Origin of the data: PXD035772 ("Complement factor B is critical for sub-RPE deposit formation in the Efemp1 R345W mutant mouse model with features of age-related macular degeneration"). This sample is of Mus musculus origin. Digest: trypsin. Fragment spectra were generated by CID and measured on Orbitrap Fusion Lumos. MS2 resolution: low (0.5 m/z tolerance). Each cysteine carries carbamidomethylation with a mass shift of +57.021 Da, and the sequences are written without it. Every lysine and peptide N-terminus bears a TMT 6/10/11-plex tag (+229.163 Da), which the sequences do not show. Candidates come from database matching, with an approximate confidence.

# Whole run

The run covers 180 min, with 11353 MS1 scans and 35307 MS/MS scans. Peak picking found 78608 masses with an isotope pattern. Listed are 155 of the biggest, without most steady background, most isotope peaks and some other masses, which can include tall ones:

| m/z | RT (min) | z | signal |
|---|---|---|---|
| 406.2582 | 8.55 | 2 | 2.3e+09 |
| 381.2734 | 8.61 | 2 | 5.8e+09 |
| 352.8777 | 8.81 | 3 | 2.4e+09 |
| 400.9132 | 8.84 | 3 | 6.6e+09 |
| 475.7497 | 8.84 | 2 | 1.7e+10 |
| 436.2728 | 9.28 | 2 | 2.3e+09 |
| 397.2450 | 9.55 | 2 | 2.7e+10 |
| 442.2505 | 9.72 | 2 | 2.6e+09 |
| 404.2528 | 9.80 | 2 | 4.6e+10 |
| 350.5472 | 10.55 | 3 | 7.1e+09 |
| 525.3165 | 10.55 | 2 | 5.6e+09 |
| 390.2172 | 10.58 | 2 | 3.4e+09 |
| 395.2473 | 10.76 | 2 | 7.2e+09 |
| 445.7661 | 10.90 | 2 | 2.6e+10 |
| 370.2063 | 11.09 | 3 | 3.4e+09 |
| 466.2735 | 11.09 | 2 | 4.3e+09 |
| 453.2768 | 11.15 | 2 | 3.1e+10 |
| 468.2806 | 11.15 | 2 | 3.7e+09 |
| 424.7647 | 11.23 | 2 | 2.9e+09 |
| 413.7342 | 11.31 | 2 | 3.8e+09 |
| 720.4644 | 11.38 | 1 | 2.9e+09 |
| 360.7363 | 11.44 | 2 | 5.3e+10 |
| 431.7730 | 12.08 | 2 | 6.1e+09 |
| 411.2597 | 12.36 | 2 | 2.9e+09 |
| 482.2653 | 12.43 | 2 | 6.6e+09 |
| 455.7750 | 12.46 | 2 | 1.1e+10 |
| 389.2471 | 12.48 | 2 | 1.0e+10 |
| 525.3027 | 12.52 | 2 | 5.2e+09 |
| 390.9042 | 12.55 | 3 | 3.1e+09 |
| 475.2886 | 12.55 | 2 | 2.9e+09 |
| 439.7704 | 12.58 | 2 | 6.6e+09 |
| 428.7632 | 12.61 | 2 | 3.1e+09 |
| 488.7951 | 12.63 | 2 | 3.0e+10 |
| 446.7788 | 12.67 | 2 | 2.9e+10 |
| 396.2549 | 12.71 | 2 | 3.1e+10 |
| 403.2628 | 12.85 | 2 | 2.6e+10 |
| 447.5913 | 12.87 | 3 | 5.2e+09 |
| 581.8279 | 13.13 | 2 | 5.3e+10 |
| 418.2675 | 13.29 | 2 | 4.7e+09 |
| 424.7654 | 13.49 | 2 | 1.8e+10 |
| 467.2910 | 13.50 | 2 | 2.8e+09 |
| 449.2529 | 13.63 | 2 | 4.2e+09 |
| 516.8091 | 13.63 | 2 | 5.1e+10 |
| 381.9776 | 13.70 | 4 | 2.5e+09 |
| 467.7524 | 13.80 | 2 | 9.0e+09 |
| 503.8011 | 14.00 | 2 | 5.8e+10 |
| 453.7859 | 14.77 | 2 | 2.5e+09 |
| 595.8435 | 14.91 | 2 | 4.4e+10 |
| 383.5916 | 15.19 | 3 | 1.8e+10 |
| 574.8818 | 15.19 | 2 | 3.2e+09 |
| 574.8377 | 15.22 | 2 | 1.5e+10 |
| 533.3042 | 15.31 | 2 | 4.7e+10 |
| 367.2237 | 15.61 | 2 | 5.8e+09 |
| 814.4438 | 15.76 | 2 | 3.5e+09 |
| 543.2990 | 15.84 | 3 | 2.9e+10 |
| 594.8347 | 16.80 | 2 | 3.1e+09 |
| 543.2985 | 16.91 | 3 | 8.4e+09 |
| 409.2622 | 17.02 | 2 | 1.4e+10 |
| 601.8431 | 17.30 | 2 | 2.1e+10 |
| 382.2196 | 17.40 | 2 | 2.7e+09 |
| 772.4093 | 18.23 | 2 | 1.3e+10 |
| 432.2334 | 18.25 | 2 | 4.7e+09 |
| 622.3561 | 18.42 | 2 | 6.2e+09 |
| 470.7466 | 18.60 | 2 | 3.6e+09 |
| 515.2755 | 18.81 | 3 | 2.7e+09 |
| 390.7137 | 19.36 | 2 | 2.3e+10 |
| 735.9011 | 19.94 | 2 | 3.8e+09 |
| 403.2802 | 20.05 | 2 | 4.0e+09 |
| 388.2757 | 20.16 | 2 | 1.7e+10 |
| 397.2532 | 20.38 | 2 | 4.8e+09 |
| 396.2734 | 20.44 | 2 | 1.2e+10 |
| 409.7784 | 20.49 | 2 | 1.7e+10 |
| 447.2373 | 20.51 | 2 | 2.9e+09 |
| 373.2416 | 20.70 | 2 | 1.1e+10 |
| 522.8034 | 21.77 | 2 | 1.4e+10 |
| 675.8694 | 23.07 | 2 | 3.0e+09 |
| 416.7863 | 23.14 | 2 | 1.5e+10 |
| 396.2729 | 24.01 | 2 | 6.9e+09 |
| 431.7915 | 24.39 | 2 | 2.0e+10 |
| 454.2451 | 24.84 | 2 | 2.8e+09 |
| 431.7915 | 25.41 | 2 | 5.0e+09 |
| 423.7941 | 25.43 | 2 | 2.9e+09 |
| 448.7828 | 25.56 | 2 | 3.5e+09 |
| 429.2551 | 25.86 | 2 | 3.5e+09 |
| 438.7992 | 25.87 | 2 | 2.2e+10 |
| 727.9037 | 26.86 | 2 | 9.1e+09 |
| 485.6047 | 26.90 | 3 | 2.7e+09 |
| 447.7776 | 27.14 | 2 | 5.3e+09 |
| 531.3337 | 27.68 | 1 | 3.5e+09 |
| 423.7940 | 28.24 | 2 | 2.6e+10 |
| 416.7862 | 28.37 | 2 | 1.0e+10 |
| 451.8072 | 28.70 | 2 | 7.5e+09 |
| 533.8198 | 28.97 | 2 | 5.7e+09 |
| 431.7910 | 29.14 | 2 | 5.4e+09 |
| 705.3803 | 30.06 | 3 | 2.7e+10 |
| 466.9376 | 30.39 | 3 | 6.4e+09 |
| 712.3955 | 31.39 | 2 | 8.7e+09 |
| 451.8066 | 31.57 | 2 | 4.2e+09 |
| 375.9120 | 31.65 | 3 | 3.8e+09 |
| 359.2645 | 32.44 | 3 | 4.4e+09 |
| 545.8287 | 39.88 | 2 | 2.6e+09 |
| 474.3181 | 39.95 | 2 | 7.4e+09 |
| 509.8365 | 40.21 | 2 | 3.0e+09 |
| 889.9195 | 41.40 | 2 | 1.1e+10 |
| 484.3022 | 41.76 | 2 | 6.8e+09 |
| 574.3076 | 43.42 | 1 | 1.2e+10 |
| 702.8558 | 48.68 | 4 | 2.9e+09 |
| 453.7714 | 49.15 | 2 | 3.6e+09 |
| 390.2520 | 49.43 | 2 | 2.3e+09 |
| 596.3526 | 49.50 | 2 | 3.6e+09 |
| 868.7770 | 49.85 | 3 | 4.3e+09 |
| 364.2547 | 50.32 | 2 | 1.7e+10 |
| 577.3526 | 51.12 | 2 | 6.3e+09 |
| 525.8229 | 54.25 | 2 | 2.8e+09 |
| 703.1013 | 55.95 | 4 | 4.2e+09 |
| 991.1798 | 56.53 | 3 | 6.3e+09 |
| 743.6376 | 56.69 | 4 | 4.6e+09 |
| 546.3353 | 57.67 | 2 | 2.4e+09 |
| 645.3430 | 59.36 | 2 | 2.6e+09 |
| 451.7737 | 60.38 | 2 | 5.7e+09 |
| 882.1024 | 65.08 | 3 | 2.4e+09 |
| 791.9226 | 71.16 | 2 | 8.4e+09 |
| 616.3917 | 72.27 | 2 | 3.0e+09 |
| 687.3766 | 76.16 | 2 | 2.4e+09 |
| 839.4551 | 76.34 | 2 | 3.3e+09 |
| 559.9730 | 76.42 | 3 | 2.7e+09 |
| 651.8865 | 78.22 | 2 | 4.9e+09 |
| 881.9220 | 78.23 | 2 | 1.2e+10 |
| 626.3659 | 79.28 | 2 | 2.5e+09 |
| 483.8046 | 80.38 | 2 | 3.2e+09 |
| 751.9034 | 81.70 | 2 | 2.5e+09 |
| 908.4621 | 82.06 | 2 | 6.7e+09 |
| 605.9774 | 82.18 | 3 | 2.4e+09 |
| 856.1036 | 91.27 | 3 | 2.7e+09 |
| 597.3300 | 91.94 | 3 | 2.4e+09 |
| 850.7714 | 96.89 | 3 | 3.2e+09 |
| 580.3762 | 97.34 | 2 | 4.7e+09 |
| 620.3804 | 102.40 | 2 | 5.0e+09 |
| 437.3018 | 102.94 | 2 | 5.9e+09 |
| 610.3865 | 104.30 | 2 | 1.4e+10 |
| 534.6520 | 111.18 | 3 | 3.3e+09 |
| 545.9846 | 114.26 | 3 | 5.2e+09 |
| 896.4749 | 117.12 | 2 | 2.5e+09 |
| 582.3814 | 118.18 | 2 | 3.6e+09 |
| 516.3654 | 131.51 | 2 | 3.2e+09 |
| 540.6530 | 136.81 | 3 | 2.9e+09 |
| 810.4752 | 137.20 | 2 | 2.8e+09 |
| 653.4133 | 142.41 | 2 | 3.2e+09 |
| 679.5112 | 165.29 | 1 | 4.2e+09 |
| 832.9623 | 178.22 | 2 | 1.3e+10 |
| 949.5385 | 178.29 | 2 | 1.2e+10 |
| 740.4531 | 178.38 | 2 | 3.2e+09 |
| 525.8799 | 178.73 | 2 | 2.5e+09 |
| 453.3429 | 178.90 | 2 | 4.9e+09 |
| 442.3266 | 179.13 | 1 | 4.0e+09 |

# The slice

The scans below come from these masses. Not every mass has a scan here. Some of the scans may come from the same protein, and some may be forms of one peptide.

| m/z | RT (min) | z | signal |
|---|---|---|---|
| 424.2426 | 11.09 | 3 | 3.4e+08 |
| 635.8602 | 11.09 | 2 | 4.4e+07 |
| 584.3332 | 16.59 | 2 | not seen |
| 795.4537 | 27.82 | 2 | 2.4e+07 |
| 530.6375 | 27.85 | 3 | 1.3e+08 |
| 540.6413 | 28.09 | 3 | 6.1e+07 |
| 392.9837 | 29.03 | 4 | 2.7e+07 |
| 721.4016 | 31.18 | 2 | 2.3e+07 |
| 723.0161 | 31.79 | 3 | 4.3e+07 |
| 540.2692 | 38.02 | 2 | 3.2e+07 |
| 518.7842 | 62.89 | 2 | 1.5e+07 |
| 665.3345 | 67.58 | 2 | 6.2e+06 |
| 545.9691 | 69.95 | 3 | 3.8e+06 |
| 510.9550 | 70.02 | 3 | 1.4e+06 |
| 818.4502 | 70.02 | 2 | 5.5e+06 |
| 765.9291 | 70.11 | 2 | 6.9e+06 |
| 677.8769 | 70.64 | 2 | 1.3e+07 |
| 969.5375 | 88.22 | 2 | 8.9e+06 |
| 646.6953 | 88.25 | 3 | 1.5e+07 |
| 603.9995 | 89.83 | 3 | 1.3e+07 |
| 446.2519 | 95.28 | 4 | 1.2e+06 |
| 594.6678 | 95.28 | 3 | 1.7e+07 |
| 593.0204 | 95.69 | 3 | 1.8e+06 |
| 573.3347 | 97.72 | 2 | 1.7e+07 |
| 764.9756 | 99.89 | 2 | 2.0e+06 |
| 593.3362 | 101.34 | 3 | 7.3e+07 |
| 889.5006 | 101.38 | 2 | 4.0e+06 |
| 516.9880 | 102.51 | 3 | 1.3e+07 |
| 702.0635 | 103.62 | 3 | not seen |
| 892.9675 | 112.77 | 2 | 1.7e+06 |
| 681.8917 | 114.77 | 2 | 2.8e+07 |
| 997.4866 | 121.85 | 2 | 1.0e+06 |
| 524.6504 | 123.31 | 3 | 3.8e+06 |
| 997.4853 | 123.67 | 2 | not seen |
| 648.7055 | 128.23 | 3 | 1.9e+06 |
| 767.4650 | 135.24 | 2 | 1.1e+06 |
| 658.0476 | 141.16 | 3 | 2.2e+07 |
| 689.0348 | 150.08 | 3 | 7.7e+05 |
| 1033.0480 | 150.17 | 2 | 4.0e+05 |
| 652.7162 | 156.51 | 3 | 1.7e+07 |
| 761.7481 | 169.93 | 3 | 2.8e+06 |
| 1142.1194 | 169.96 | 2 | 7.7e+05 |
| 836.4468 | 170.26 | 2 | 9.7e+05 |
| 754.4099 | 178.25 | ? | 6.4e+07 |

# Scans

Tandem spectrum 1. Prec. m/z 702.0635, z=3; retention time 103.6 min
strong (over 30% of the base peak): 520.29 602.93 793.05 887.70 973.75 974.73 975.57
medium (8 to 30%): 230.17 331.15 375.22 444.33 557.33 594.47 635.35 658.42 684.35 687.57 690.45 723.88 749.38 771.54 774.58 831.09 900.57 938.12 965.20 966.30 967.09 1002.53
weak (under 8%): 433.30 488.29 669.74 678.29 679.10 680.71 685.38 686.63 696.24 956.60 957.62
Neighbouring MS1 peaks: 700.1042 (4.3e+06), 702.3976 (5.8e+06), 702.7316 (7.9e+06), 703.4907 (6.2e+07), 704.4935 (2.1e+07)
Candidates, best first:
1) TLLTIENANRNDSGK - 0.99
From: Titin (Ttn, A2ASS6)
Labelled peaks:
331.15 → b1
375.22 → y5++
433.30 → y2
444.33 → b2
520.29 → y3
557.33 → b3
602.93 → y9++
635.35 → y4
658.42 → b4
678.29 → b10++
696.24 → prec-H2O+++
723.88 → y11++
749.38 → y5
771.54 → b5
774.58 → y12++
793.05 → b12++
831.09 → y13++
887.70 → y14++
900.57 → b6
1002.53 → y7-NH3

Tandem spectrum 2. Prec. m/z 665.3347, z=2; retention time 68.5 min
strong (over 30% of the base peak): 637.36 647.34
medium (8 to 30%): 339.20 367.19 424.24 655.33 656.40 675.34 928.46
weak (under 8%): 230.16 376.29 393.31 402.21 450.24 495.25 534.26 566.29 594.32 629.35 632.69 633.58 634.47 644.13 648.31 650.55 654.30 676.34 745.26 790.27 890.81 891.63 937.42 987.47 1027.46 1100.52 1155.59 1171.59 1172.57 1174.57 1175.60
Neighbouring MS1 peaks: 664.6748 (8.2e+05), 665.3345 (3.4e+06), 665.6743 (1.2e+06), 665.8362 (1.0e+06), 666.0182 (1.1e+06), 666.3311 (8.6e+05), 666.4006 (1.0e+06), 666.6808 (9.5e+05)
Candidates, best first:
1) YFDGSEVQR - 0.99
From: Synaptojanin-1 (Synj1, Q8CHC4)
Labelled peaks:
393.31 → b1
402.21 → y3
637.36 → b3-H2O
655.33 → b3
675.34 → y6
676.34 → y6 isotope
790.27 → y7
928.46 → b6
937.42 → y8
1027.46 → b7
1155.59 → b8

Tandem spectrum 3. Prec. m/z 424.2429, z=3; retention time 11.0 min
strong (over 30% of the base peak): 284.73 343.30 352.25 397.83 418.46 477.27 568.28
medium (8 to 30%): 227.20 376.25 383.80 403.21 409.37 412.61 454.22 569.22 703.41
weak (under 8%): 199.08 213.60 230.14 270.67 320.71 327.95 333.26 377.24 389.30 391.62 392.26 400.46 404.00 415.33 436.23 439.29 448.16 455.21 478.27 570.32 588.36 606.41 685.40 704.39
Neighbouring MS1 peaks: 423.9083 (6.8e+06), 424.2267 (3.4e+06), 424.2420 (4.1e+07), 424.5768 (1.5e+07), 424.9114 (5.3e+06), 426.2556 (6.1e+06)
Candidates, best first:
1) SHNPETK - 0.99
From: Large ribosomal subunit protein uL2 (Rpl8, P62918)
Labelled peaks:
284.73 → b3++
333.26 → b4++
343.30 → y4-H2O++
352.25 → y4++
376.25 → y1
377.24 → y1 isotope
397.83 → b5++
409.37 → y5++
418.46 → prec-H2O+++
436.23 → b2-H2O
448.16 → b6++
454.22 → b2
455.21 → b2 isotope
477.27 → y2
478.27 → y2 isotope
568.28 → b3
569.22 → b3 isotope
588.36 → y3-H2O
606.41 → y3
685.40 → y4-H2O
703.41 → y4
704.39 → y4 isotope

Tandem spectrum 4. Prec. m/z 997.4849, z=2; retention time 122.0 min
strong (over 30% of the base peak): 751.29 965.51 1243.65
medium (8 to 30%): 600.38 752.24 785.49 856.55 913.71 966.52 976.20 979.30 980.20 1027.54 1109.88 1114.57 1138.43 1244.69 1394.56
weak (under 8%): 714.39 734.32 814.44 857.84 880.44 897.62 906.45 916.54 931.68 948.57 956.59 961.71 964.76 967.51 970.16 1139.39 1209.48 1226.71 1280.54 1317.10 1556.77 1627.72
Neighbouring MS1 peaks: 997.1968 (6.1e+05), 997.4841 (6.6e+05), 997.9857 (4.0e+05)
Candidates, best first:
1) VTAVNAAGNSEPSEASNF - 0.99
From: Titin (Ttn, A2ASS6)
Labelled peaks:
600.38 → b4
714.39 → b5
734.32 → y7-NH3
751.29 → y7
752.24 → y7 isotope
785.49 → b6
856.55 → b7
880.44 → y8
913.71 → b8
1027.54 → b9
1114.57 → b10
1138.43 → y11
1139.39 → y11 isotope
1209.48 → y12
1226.71 → b11-NH3
1243.65 → b11
1244.69 → b11 isotope
1280.54 → y13
1394.56 → y14
1556.77 → b14
1627.72 → b15

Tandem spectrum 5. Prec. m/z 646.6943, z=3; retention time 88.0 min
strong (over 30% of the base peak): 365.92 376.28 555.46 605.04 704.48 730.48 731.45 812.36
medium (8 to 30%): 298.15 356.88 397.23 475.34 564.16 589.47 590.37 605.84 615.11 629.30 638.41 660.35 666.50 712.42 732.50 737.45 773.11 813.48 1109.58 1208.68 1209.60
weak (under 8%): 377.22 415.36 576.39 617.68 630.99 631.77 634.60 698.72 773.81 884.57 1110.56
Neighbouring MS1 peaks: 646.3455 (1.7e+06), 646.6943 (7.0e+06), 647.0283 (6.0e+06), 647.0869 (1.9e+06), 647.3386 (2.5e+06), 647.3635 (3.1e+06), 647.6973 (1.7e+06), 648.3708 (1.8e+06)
Candidates, best first:
1) NAGGPGEPAEVPGTVK - 0.90
From: Titin (Ttn, A2ASS6)
Labelled peaks:
365.92 → y5++
376.28 → y1
377.22 → y1 isotope
397.23 → b2-H2O
475.34 → y2
555.46 → b10++
564.16 → y9++
576.39 → y3
605.04 → b11++
712.42 → y5-H2O
730.48 → y5
731.45 → y5 isotope
773.11 → b15-H2O++
812.36 → b7
813.48 → b7 isotope
1109.58 → b10
1110.56 → b10 isotope
1208.68 → b11
1209.60 → b11 isotope

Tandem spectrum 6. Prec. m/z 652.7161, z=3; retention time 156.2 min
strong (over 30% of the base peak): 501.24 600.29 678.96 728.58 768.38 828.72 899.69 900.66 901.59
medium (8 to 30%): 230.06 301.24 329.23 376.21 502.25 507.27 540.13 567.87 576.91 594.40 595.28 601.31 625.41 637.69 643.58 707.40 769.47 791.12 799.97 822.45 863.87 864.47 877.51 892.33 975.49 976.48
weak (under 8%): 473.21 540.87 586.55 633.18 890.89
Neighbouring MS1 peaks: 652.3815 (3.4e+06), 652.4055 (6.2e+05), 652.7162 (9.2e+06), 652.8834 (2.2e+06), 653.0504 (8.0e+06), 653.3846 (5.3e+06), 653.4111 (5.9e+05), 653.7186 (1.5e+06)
Candidates, best first:
1) AAEVPAPIRDLSMK - 0.99
From: Titin (Ttn, A2ASS6)
Labelled peaks:
301.24 → b1
376.21 → y1
473.21 → a3
501.24 → b3
502.25 → b3 isotope
507.27 → y2
567.87 → b9++
586.55 → y8-NH3++
594.40 → y3
595.28 → y3 isotope
600.29 → b4
601.31 → b4 isotope
625.41 → b10++
678.96 → y10++
707.40 → y4
728.58 → y11++
768.38 → b6
769.47 → b6 isotope
791.12 → b13++
822.45 → y5
828.72 → y13++

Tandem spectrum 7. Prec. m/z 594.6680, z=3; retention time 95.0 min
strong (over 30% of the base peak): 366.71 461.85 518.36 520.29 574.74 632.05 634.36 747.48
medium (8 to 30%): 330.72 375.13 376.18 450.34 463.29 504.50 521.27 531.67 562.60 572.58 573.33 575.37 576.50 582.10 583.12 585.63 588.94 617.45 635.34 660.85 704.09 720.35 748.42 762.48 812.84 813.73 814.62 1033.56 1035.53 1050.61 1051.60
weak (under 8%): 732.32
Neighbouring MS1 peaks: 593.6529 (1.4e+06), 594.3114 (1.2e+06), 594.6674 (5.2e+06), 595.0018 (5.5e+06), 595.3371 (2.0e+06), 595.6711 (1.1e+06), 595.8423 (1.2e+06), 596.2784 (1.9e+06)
Candidates, best first:
1) RSGSDW(kyn)ILNGSK - 0.90
From: Long-chain specific acyl-CoA dehydrogenase, mitochondrial (Acadl, A0A0R4J083)
Labelled peaks:
366.71 → b5++
376.18 → y1
461.85 → b6++
463.29 → y2
518.36 → b7++
520.29 → y3
521.27 → y3 isotope
574.74 → b8++
588.94 → prec-H2O+++
632.05 → b9++
634.36 → y4
635.34 → y4 isotope
704.09 → b11++
732.32 → b5
747.48 → y5
748.42 → y5 isotope
1033.56 → y7-NH3
1035.53 → b7
1050.61 → y7
1051.60 → y7 isotope

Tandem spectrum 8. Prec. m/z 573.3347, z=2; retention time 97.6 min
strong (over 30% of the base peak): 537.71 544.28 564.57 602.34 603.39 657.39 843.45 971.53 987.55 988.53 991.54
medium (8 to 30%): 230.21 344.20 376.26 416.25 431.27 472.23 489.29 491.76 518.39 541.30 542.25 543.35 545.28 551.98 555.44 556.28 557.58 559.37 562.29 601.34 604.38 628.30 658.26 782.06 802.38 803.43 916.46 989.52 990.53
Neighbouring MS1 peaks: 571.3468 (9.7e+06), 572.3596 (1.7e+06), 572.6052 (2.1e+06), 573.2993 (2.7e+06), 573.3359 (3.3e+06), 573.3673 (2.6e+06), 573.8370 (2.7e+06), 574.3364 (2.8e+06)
Candidates, best first:
1) NSILWQR - 0.99
From: Titin (Ttn, A2ASS6)
Labelled peaks:
344.20 → b1
431.27 → b2
472.23 → y3-NH3
489.29 → y3
544.28 → b3
545.28 → b3 isotope
564.57 → prec-H2O++
602.34 → y4
657.39 → b4
658.26 → b4 isotope
802.38 → y6
843.45 → b5
971.53 → b6

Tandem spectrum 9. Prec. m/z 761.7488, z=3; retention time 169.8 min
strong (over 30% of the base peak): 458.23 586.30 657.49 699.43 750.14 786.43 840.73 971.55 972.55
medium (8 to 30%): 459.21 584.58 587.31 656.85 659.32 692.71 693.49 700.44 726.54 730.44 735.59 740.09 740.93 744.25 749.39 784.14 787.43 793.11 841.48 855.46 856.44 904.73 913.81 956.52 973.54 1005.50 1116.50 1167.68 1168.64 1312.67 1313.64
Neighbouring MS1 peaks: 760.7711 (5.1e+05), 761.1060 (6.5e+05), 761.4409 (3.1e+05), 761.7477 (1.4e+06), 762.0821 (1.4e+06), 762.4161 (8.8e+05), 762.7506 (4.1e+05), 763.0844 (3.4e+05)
Candidates, best first:
1) GVTVLSGQPVCGLSLQPEGR - 0.90
From: Protoporphyrinogen oxidase (Ppox, P51175)
Labelled peaks:
458.23 → y4
459.21 → y4 isotope
584.58 → b10++
586.30 → y5
587.31 → y5 isotope
656.85 → y12++
692.71 → b12++
699.43 → b5 or y6
749.39 → y14++ or b13++
784.14 → b14-H2O++ or y15-H2O++
786.43 → y7 or b6
793.11 → b14++ or y15++
904.73 → b16-H2O++
913.81 → b16++
956.52 → y9
971.55 → b8
972.55 → b8 isotope
1116.50 → y10
1167.68 → b10
1168.64 → b10 isotope
1312.67 → y12
1313.64 → y12 isotope

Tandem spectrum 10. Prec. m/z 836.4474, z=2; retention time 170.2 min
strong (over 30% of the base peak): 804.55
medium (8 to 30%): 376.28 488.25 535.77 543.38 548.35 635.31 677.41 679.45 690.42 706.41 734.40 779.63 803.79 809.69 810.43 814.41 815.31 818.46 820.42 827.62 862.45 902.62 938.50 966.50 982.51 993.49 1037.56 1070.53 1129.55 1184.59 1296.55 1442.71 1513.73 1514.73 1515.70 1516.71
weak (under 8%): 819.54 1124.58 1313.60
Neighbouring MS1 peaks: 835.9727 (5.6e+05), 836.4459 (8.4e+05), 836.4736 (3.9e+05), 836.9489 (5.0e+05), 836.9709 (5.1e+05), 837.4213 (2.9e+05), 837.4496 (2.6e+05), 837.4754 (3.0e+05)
Candidates, best first:
1) EEFVQMMTAK - 0.99
From: Calmodulin-1 (Calm1, P0DP26)
Labelled peaks:
376.28 → y1
488.25 → b2
548.35 → y3
635.31 → b3
679.45 → y4
706.41 → a4
734.40 → b4
810.43 → y5
827.62 → prec-H2O++
862.45 → b5
938.50 → y6
993.49 → b6
1037.56 → y7
1124.58 → b7
1184.59 → y8
1296.55 → b9
1313.60 → y9

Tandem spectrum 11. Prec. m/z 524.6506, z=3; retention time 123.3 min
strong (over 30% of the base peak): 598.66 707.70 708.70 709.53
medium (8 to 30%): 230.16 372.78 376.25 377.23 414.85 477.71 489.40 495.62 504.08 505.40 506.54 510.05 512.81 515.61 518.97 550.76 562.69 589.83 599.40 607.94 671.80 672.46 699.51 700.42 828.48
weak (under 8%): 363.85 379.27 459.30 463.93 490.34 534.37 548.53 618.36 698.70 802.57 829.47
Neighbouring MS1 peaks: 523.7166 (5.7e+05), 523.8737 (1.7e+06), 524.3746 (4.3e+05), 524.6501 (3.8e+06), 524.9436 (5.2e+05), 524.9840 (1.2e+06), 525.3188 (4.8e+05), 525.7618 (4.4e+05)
Candidates, best first: unknown

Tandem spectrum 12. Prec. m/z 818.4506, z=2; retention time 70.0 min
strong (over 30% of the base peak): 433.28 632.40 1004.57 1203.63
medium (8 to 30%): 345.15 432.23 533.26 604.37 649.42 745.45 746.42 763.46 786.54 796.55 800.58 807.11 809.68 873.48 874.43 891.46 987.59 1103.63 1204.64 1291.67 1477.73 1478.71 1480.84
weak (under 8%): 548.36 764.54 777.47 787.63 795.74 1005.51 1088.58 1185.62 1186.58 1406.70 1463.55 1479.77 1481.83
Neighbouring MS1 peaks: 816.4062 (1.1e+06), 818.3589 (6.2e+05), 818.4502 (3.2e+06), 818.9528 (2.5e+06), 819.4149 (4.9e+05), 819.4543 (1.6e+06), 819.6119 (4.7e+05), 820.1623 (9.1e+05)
Candidates, best first:
1) DSTVLQNTDGK - 0.99
From: Lactotransferrin (Ltf, P08071)
Labelled peaks:
345.15 → b1
432.23 → b2
433.28 → y2
533.26 → b3
548.36 → y3
604.37 → a4
632.40 → b4
649.42 → y4
745.45 → b5
763.46 → y5
764.54 → y5 isotope
809.68 → prec-H2O++
873.48 → b6
891.46 → y6
987.59 → b7
1004.57 → y7
1005.51 → y7 isotope
1088.58 → b8
1103.63 → y8
1185.62 → b9-H2O
1203.63 → b9
1204.64 → y9
1291.67 → y10

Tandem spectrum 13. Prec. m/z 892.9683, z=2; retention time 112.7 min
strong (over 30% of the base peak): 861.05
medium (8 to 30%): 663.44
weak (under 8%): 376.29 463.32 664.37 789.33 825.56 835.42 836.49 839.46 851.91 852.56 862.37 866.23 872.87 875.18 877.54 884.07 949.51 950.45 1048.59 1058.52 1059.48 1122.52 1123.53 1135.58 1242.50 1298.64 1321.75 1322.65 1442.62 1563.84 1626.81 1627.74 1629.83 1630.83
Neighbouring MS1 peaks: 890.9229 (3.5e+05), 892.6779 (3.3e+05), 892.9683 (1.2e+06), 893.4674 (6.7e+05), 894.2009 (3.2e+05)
Candidates, best first:
1) SM(ox)WSVNGDSISK - 0.90
From: Synaptojanin-1 (Synj1, Q8CHC4)
Labelled peaks:
376.29 → y1
463.32 → y2
663.44 → y4
664.37 → y4 isotope
884.07 → prec-H2O++
949.51 → y7
1122.52 → b8
1123.53 → b8 isotope

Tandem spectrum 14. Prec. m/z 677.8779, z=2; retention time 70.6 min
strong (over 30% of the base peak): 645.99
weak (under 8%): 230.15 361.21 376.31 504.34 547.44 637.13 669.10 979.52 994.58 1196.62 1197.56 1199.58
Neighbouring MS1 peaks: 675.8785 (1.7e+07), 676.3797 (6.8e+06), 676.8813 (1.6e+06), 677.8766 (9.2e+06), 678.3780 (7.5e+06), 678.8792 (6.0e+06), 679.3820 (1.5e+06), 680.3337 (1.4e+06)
Candidates, best first:
1) MTIM(ox)EQK - 0.90
From: ATP-binding cassette sub-family D member 3 (Abcd3, P55096)
Labelled peaks:
361.21 → b1
376.31 → y1
504.34 → y2
547.44 → a3
669.10 → prec-H2O++
979.52 → b6

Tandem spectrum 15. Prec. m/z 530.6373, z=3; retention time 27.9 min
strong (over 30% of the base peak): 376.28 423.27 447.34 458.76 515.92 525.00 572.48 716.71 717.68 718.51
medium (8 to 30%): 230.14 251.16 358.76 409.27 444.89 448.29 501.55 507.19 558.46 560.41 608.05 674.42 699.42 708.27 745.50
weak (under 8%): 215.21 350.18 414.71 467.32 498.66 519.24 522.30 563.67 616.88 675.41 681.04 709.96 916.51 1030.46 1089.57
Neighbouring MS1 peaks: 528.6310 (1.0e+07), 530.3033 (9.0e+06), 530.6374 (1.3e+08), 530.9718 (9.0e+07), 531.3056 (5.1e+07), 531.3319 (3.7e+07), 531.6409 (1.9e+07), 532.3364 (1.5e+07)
Candidates, best first:
1) RDSQEANLAK - 0.99
From: Emopamil-binding protein-like (Ebpl, Q9D0P0)
Labelled peaks:
251.16 → b2++
358.76 → b4++
376.28 → y1
423.27 → b5++
447.34 → y2
448.29 → y2 isotope
458.76 → b6++
507.19 → b7-H2O++ or b7-NH3++
515.92 → b7++
525.00 → prec-H2O+++
560.41 → y3
572.48 → b8++
608.05 → b9++
674.42 → y4
675.41 → y4 isotope
699.42 → b4-NH3
745.50 → y5
916.51 → b6
1030.46 → b7
1089.57 → y8

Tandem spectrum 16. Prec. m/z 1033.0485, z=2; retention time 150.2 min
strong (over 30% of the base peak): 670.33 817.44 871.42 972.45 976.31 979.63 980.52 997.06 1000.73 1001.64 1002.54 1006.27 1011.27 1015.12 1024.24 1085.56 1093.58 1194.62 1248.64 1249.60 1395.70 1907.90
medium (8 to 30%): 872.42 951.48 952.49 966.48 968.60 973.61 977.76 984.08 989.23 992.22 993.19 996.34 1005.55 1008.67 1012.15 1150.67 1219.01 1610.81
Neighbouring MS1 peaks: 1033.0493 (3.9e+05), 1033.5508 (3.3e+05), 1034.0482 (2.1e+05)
Candidates, best first:
1) GPASQFYITPNTSLSPR - 0.90
From: YLP motif-containing protein 1 (Ylpm1, D3YWX2)
Labelled peaks:
670.33 → b5
817.44 → b6
871.42 → y8
872.42 → y8 isotope
972.45 → y9
973.61 → y9 isotope
980.52 → b7
1024.24 → prec-H2O++
1085.56 → y10
1093.58 → b8
1194.62 → b9
1248.64 → y11
1249.60 → y11 isotope
1395.70 → y12
1610.81 → y14

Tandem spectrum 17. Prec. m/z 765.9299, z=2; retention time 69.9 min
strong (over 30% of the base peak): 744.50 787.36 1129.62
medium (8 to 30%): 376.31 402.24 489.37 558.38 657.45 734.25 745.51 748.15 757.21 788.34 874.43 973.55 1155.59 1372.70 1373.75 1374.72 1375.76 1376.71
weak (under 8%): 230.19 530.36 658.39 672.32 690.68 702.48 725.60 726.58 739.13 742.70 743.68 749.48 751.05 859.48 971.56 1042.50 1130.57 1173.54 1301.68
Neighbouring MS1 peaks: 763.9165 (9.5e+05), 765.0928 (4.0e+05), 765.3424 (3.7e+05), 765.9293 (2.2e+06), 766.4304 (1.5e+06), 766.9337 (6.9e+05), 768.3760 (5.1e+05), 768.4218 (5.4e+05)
Candidates, best first:
1) GDGVNDSPALK - 0.99
From: Sodium/potassium-transporting ATPase subunit alpha-3 (Atp1a3, Q6PIC6) (or a close relative)
Labelled peaks:
376.31 → y1
402.24 → b2
489.37 → y2
530.36 → a4
558.38 → b4
657.45 → y4
658.39 → y4 isotope
672.32 → b5
726.58 → y5-H2O
744.50 → y5
745.51 → y5 isotope
757.21 → prec-H2O++
787.36 → b6
788.34 → b6 isotope
859.48 → y6
874.43 → b7
971.56 → b8
973.55 → y7
1042.50 → b9
1129.62 → y9
1130.57 → y9 isotope
1155.59 → b10

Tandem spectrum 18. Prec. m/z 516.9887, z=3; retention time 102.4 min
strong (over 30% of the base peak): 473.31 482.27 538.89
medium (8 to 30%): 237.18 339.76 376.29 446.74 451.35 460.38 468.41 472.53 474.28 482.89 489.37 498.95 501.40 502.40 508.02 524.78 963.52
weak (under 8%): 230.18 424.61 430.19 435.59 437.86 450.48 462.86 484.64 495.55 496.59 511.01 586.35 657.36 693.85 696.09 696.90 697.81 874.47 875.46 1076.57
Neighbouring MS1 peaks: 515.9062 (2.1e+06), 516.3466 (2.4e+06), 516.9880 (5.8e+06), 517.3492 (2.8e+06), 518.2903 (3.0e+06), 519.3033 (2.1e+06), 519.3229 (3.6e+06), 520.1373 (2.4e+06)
Candidates, best first:
1) RYEITAIPK - 0.99
From: Nucleoredoxin-like protein 2 (Nxnl2, Q9D531)
Labelled peaks:
237.18 → y2++
339.76 → b3++
376.29 → y1
437.86 → b5-H2O++
446.74 → b5++
473.31 → y2
474.28 → y2 isotope
482.27 → b6++
511.01 → prec-H2O+++
538.89 → b7++
586.35 → y3
657.36 → y4
874.47 → b5-H2O
875.46 → b5-NH3
963.52 → b6
1076.57 → b7

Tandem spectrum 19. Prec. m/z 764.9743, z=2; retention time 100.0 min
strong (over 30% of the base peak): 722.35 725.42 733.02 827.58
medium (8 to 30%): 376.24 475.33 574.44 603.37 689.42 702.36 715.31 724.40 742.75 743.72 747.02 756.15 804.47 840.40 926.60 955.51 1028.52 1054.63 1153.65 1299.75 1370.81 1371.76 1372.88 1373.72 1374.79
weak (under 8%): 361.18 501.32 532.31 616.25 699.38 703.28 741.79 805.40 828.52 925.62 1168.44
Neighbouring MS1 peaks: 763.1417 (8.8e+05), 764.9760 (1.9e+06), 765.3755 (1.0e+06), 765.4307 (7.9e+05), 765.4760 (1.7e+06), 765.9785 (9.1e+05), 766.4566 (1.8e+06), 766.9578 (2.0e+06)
Candidates, best first:
1) GTGSAVGPVVVK - 0.99
From: Fos-related antigen 2 (Fosl2, P47930)
Labelled peaks:
376.24 → y1
475.33 → y2
532.31 → b4
574.44 → y3
603.37 → b5
702.36 → b6
703.28 → b6 isotope
756.15 → prec-H2O++
827.58 → y6
926.60 → y7
955.51 → b9
1054.63 → b10
1153.65 → b11

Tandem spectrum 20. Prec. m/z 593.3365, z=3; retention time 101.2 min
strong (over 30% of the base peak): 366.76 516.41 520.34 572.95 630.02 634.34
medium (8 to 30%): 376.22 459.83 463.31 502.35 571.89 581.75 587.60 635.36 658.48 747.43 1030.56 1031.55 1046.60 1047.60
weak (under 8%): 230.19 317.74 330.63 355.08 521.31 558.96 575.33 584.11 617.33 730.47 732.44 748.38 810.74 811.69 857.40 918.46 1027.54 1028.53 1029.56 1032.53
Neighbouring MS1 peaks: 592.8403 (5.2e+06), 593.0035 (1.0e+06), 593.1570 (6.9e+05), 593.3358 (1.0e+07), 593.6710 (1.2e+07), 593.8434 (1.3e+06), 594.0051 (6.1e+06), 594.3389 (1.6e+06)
Against scan 7, the neutral mass is about 3.99 Da lighter. The peaks in common include that scan's b5, b5++, y1, y2, y3, y4 and y5. Shifted by that mass, divided by the ion's charge: scan 7's b6++ to 459.83, b7 to 1031.55, b7++ to 516.41, b8++ to 572.95, b9++ to 630.02.
Candidates, best first:
1) RSGSDWILNGSK - 0.99
From: Long-chain specific acyl-CoA dehydrogenase, mitochondrial (Acadl, A0A0R4J083)
Labelled peaks:
317.74 → y4++
366.76 → b5++
376.22 → y1
459.83 → b6++
463.31 → y2
502.35 → a3 or y3-H2O
516.41 → b7++
520.34 → y3
521.31 → y3 isotope
572.95 → b8++
581.75 → y8++
587.60 → prec-H2O+++
630.02 → b9++
634.34 → y4
635.36 → y4 isotope
658.48 → b10++
730.47 → y5-NH3
732.44 → b5
747.43 → y5
748.38 → y5 isotope
918.46 → b6
1029.56 → y7-NH3
1031.55 → b7
1032.53 → b7 isotope
1046.60 → y7
1047.60 → y7 isotope

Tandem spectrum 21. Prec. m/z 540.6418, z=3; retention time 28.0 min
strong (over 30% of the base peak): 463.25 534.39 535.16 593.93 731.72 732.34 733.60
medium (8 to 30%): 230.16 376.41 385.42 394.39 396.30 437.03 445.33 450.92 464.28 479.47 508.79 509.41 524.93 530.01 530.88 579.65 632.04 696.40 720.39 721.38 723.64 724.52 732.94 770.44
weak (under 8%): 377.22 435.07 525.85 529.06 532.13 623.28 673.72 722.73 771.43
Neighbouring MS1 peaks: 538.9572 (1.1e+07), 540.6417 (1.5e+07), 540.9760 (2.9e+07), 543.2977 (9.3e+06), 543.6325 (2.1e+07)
Candidates, best first:
1) NREASLGEASK - 0.99
From: Spectrin beta chain, non-erythrocytic 1 (Sptbn1, Q62261)
Labelled peaks:
376.41 → y1
377.22 → y1 isotope
385.42 → b5-H2O++
394.39 → b5++
445.33 → y2-H2O
450.92 → b6++
463.25 → y2
464.28 → y2 isotope
479.47 → b7++
534.39 → y3
579.65 → b9++
623.28 → b10++
720.39 → y5
721.38 → y5 isotope

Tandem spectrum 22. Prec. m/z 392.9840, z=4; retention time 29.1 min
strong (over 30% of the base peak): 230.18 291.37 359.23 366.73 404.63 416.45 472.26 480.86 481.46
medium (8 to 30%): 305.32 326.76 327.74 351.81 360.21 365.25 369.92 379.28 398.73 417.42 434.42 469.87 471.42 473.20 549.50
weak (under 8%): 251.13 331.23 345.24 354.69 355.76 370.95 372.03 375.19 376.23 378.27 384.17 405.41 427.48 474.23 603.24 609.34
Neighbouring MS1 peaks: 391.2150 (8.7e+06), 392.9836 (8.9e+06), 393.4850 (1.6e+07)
Candidates, best first:
1) ELHEEAVRK - 0.99
From: Dystrophin (Dmd, P11531)
Labelled peaks:
305.32 → b3++
331.23 → a1
351.81 → y4++
359.23 → b1
360.21 → b1 isotope
366.73 → y7+++
369.92 → b4++
376.23 → y1
404.63 → y8+++
416.45 → y5++
434.42 → b5++
469.87 → b6++
472.26 → b2
473.20 → b2 isotope
480.86 → y6++
549.50 → y7++
609.34 → b3

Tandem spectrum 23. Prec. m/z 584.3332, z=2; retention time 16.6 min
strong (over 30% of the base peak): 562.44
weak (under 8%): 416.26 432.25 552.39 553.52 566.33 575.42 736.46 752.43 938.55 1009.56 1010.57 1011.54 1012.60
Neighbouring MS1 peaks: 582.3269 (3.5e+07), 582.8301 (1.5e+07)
Candidates, best first:
1) SDATTSK - 0.35
From: Phospholipase DDHD1 (Ddhd1, Q80YA3), if the peptide is right
Labelled peaks:
432.25 → b2
575.42 → prec-H2O++
736.46 → y5

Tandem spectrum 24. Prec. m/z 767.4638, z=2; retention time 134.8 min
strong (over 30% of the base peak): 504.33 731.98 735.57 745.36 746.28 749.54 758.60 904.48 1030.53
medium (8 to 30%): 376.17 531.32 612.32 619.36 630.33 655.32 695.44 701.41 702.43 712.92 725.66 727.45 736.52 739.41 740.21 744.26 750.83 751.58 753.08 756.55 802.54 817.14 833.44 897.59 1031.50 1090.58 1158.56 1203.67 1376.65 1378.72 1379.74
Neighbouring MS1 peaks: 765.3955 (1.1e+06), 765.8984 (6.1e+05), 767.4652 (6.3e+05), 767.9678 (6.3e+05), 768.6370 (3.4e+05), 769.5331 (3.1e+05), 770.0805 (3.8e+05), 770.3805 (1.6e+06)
Candidates, best first:
1) TISVATLDGAK - 0.99
From: Very low-density lipoprotein receptor (Vldlr, P98156)
Labelled peaks:
376.17 → y1
504.33 → y3
531.32 → b3
612.32 → b4-H2O
619.36 → y4
630.33 → b4
701.41 → b5
702.43 → b5 isotope
758.60 → prec-H2O++
802.54 → b6
833.44 → y6
897.59 → b7-H2O
904.48 → y7
1030.53 → b8
1031.50 → b8 isotope
1090.58 → y9
1158.56 → b10
1203.67 → y10

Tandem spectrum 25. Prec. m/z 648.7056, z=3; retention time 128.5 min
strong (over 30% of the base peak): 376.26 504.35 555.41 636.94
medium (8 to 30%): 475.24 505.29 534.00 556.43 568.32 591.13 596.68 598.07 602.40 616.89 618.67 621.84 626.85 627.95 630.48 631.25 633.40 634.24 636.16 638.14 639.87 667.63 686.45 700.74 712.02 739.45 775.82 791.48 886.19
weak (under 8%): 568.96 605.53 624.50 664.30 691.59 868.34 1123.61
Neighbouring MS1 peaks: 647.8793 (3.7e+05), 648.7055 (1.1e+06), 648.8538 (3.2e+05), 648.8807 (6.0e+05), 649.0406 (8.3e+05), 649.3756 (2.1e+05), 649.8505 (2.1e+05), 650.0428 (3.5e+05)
Candidates, best first:
1) ILVPPTDTSGTEQK - 0.90
From: RNA exonuclease 4 (Rexo4, Q6PAQ4)
Labelled peaks:
376.26 → y1
504.35 → y2
505.29 → y2 isotope
534.00 → b8++
555.41 → b3
556.43 → b3 isotope
568.32 → b9-H2O++
624.50 → a4
633.40 → y3
634.24 → y3 isotope
686.45 → y11-H2O++
712.02 → b12-H2O++
791.48 → y5

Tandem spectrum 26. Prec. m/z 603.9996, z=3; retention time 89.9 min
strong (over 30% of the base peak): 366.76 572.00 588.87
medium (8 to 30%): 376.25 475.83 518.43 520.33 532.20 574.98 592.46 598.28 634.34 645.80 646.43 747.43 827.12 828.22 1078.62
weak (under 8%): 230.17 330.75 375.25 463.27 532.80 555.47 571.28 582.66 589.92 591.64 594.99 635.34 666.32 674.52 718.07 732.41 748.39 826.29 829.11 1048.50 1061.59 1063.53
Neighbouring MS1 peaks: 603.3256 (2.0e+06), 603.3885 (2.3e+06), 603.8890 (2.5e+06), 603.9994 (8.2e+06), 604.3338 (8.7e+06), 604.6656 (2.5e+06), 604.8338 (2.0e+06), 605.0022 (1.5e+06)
Relative to scan 20, this peptide measures about 31.99 Da heavier. The peaks in common include scan 20's b5, b5++, y1, y2, y3, y4 and y5. Shifted by that mass, divided by the ion's charge: that scan's b6++ to 475.83, b7 to 1063.53, b7++ to 532.20, b8++ to 588.87, b9++ to 645.80.
Candidates, best first:
1) RSGSDW(diox)ILNGSK - 0.90
From: Long-chain specific acyl-CoA dehydrogenase, mitochondrial (Acadl, A0A0R4J083)
Labelled peaks:
366.76 → b5++
376.25 → y1
463.27 → y2
475.83 → b6++
520.33 → y3
532.20 → b7++
588.87 → b8++
598.28 → prec-H2O+++
634.34 → y4
635.34 → y4 isotope
645.80 → b9++
674.52 → b10++
718.07 → b11++
732.41 → b5
747.43 → y5
748.39 → y5 isotope
1061.59 → y7-NH3
1063.53 → b7
1078.62 → y7

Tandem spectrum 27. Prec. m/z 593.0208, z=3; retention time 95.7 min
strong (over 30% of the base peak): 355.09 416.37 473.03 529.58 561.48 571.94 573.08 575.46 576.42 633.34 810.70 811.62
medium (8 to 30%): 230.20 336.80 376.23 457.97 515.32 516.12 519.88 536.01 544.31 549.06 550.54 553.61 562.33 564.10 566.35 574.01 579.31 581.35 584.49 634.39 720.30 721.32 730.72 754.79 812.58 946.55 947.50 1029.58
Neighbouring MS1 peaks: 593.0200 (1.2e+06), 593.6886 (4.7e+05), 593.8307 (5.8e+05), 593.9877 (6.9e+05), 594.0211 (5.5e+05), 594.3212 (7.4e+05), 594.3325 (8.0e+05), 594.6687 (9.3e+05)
Candidates, best first:
1) KEDLISPCK - 0.99
From: Rho-associated protein kinase 1 (Rock1, P70335)
Labelled peaks:
376.23 → y1
416.37 → b3++
473.03 → b4++
529.58 → b5++
536.01 → y2
633.34 → y3
634.39 → y3 isotope
720.30 → y4
946.55 → y6

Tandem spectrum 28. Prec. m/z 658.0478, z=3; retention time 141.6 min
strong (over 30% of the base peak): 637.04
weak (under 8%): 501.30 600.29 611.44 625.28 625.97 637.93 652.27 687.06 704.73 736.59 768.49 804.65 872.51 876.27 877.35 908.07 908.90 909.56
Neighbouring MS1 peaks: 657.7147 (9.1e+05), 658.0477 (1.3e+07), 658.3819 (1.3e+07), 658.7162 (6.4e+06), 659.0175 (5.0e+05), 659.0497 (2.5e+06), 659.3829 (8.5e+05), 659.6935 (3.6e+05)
Against scan 6, this peptide measures about 16.00 Da heavier. Recurring here: scan 6's b3 and b4. Shifted by that mass, divided by the ion's charge: that scan's y10++ to 687.06, y11++ to 736.59.
Candidates, best first:
1) AAEVPAPIRDLSM(ox)K - 0.90
From: Titin (Ttn, A2ASS6)
Labelled peaks:
501.30 → b3
600.29 → b4
687.06 → y10++
736.59 → y11++

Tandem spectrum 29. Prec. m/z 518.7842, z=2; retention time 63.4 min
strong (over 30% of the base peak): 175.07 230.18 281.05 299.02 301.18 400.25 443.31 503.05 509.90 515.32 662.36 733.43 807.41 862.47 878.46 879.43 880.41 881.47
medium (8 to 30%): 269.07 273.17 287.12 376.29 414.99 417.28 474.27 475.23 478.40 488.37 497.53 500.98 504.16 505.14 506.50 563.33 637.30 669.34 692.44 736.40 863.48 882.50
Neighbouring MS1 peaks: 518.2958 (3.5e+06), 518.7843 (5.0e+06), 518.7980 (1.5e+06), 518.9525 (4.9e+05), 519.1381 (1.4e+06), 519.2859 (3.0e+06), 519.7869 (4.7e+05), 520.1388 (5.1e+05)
Candidates, best first:
1) AVDFAER - 0.98
From: Large ribosomal subunit protein uL2 (Rpl8, P62918)
Labelled peaks:
175.07 → y1
273.17 → a1
287.12 → y2-NH3
301.18 → b1
400.25 → b2
509.90 → prec-H2O++
515.32 → b3
637.30 → y5
662.36 → b4
733.43 → b5
736.40 → y6
862.47 → b6
863.48 → b6 isotope

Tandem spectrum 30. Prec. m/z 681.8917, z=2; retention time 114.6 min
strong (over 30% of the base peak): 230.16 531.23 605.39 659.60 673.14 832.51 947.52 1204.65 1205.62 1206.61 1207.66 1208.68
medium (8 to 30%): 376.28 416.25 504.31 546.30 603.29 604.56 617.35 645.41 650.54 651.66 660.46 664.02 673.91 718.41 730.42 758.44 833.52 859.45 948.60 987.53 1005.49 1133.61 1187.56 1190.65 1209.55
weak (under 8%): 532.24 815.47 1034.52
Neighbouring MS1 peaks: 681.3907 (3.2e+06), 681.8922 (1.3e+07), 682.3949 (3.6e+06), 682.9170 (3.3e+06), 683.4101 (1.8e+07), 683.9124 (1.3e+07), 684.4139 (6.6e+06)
Candidates, best first:
1) WDNLTQK - 0.99
From: Dystrophin (Dmd, P11531)
Labelled peaks:
376.28 → y1
416.25 → b1
504.31 → y2
531.23 → b2
532.24 → b2 isotope
605.39 → y3
617.35 → a3
645.41 → b3
673.14 → prec-H2O++
718.41 → y4
730.42 → a4
758.44 → b4
815.47 → y5-NH3
832.51 → y5
833.52 → y5 isotope
859.45 → b5
947.52 → y6
948.60 → y6 isotope
987.53 → b6

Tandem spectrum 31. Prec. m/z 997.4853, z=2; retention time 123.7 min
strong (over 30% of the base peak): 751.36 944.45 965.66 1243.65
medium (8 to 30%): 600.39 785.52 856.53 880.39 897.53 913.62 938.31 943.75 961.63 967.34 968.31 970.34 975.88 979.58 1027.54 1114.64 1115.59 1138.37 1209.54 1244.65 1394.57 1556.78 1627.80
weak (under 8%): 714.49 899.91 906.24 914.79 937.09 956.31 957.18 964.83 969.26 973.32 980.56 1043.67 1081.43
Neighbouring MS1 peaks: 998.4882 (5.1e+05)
Same precursor as scan 4, but 2 min later. Shared peaks include that scan's b11, b14, b15, y7, y8, y11, y12 and y14.
Candidates, best first:
1) VTAVNAAGNSEPSEASNF - 0.99
From: Titin (Ttn, A2ASS6)
Labelled peaks:
600.39 → b4
714.49 → b5
751.36 → y7
785.52 → b6
856.53 → b7
880.39 → y8
913.62 → b8
914.79 → b8 isotope
967.34 → y9
968.31 → y9 isotope
1027.54 → b9
1081.43 → y10
1114.64 → b10
1115.59 → b10 isotope
1138.37 → y11
1209.54 → y12
1243.65 → b11
1244.65 → b11 isotope
1394.57 → y14
1556.78 → b14
1627.80 → b15

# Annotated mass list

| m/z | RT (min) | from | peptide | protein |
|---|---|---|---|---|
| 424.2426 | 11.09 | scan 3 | SHNPETK | Rpl8 |
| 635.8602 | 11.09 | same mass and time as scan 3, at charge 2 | SHNPETK | Rpl8 |
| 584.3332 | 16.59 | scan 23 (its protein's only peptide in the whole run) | SDATTSK (only a guess) | Ddhd1, if the peptide is right (rests on one peptide) |
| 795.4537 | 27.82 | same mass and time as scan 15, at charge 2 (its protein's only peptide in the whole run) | RDSQEANLAK | Ebpl (rests on one peptide) |
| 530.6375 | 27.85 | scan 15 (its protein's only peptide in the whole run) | RDSQEANLAK | Ebpl (rests on one peptide) |
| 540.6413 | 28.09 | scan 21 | NREASLGEASK | Sptbn1 |
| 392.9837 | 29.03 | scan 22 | ELHEEAVRK | Dmd |
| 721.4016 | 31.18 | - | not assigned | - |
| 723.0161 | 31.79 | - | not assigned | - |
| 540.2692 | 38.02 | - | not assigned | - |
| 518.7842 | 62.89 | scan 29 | AVDFAER | Rpl8 |
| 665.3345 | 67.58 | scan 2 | YFDGSEVQR | Synj1 |
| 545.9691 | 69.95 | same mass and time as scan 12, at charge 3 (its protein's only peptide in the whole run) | DSTVLQNTDGK | Ltf (rests on one peptide) |
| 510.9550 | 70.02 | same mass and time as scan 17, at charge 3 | GDGVNDSPALK | Atp1a3 (or a close relative) |
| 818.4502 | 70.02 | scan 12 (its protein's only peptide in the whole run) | DSTVLQNTDGK | Ltf (rests on one peptide) |
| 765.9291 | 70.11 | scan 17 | GDGVNDSPALK | Atp1a3 (or a close relative) |
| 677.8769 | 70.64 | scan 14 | MTIM(ox)EQK | Abcd3 |
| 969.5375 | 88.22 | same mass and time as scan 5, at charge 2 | NAGGPGEPAEVPGTVK | Ttn |
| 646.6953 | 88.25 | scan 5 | NAGGPGEPAEVPGTVK | Ttn |
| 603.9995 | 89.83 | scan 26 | RSGSDW(diox)ILNGSK | Acadl |
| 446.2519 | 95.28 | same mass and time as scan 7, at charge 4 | RSGSDW(kyn)ILNGSK | Acadl |
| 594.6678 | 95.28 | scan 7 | RSGSDW(kyn)ILNGSK | Acadl |
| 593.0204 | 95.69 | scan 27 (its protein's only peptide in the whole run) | KEDLISPCK | Rock1 (rests on one peptide) |
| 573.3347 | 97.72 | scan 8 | NSILWQR | Ttn |
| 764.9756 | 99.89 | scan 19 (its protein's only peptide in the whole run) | GTGSAVGPVVVK | Fosl2 (rests on one peptide) |
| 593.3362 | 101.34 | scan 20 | RSGSDWILNGSK | Acadl |
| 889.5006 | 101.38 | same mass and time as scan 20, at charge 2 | RSGSDWILNGSK | Acadl |
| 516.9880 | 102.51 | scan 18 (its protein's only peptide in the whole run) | RYEITAIPK | Nxnl2 (rests on one peptide) |
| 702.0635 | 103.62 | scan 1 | TLLTIENANRNDSGK | Ttn |
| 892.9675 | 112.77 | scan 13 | SM(ox)WSVNGDSISK | Synj1 |
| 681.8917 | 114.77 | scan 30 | WDNLTQK | Dmd |
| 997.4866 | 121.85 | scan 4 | VTAVNAAGNSEPSEASNF | Ttn |
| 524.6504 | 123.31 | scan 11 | not assigned | - |
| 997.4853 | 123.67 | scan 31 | VTAVNAAGNSEPSEASNF | Ttn |
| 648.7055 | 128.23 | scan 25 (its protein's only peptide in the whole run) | ILVPPTDTSGTEQK | Rexo4 (rests on one peptide) |
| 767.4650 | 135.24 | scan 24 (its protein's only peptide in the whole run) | TISVATLDGAK | Vldlr (rests on one peptide) |
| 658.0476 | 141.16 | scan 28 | AAEVPAPIRDLSM(ox)K | Ttn |
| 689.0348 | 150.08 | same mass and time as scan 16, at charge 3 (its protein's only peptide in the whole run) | GPASQFYITPNTSLSPR | Ylpm1 (rests on one peptide) |
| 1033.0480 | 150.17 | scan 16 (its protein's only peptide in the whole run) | GPASQFYITPNTSLSPR | Ylpm1 (rests on one peptide) |
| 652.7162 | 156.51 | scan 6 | AAEVPAPIRDLSMK | Ttn |
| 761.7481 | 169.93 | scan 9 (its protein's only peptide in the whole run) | GVTVLSGQPVCGLSLQPEGR | Ppox (rests on one peptide) |
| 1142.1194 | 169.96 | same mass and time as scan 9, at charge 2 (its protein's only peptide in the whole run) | GVTVLSGQPVCGLSLQPEGR | Ppox (rests on one peptide) |
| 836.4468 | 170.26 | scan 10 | EEFVQMMTAK | Calm1 |
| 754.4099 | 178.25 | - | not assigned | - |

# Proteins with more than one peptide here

- Scans 1, 4, 5, 6, 8, 28 and 31: 5 peptides of Titin (Ttn, A2ASS6). These scans cover residues 28029-28043, 29248-29261, 29588-29594, 31104-31121 and 31900-31915 of its 35213 residues.
- Scans 2 and 13: 2 peptides of Synaptojanin-1 (Synj1, Q8CHC4). These scans cover residues 365-373 and 427-438 of its 1574 residues.
- Scans 3 and 29: 2 peptides of Large ribosomal subunit protein uL2 (Rpl8, P62918). These scans cover residues 31-37 and 138-144 of its 257 residues.
- Scans 22 and 30: 2 peptides of Dystrophin (Dmd, P11531). These scans cover residues 653-659 and 1355-1363 of its 3678 residues.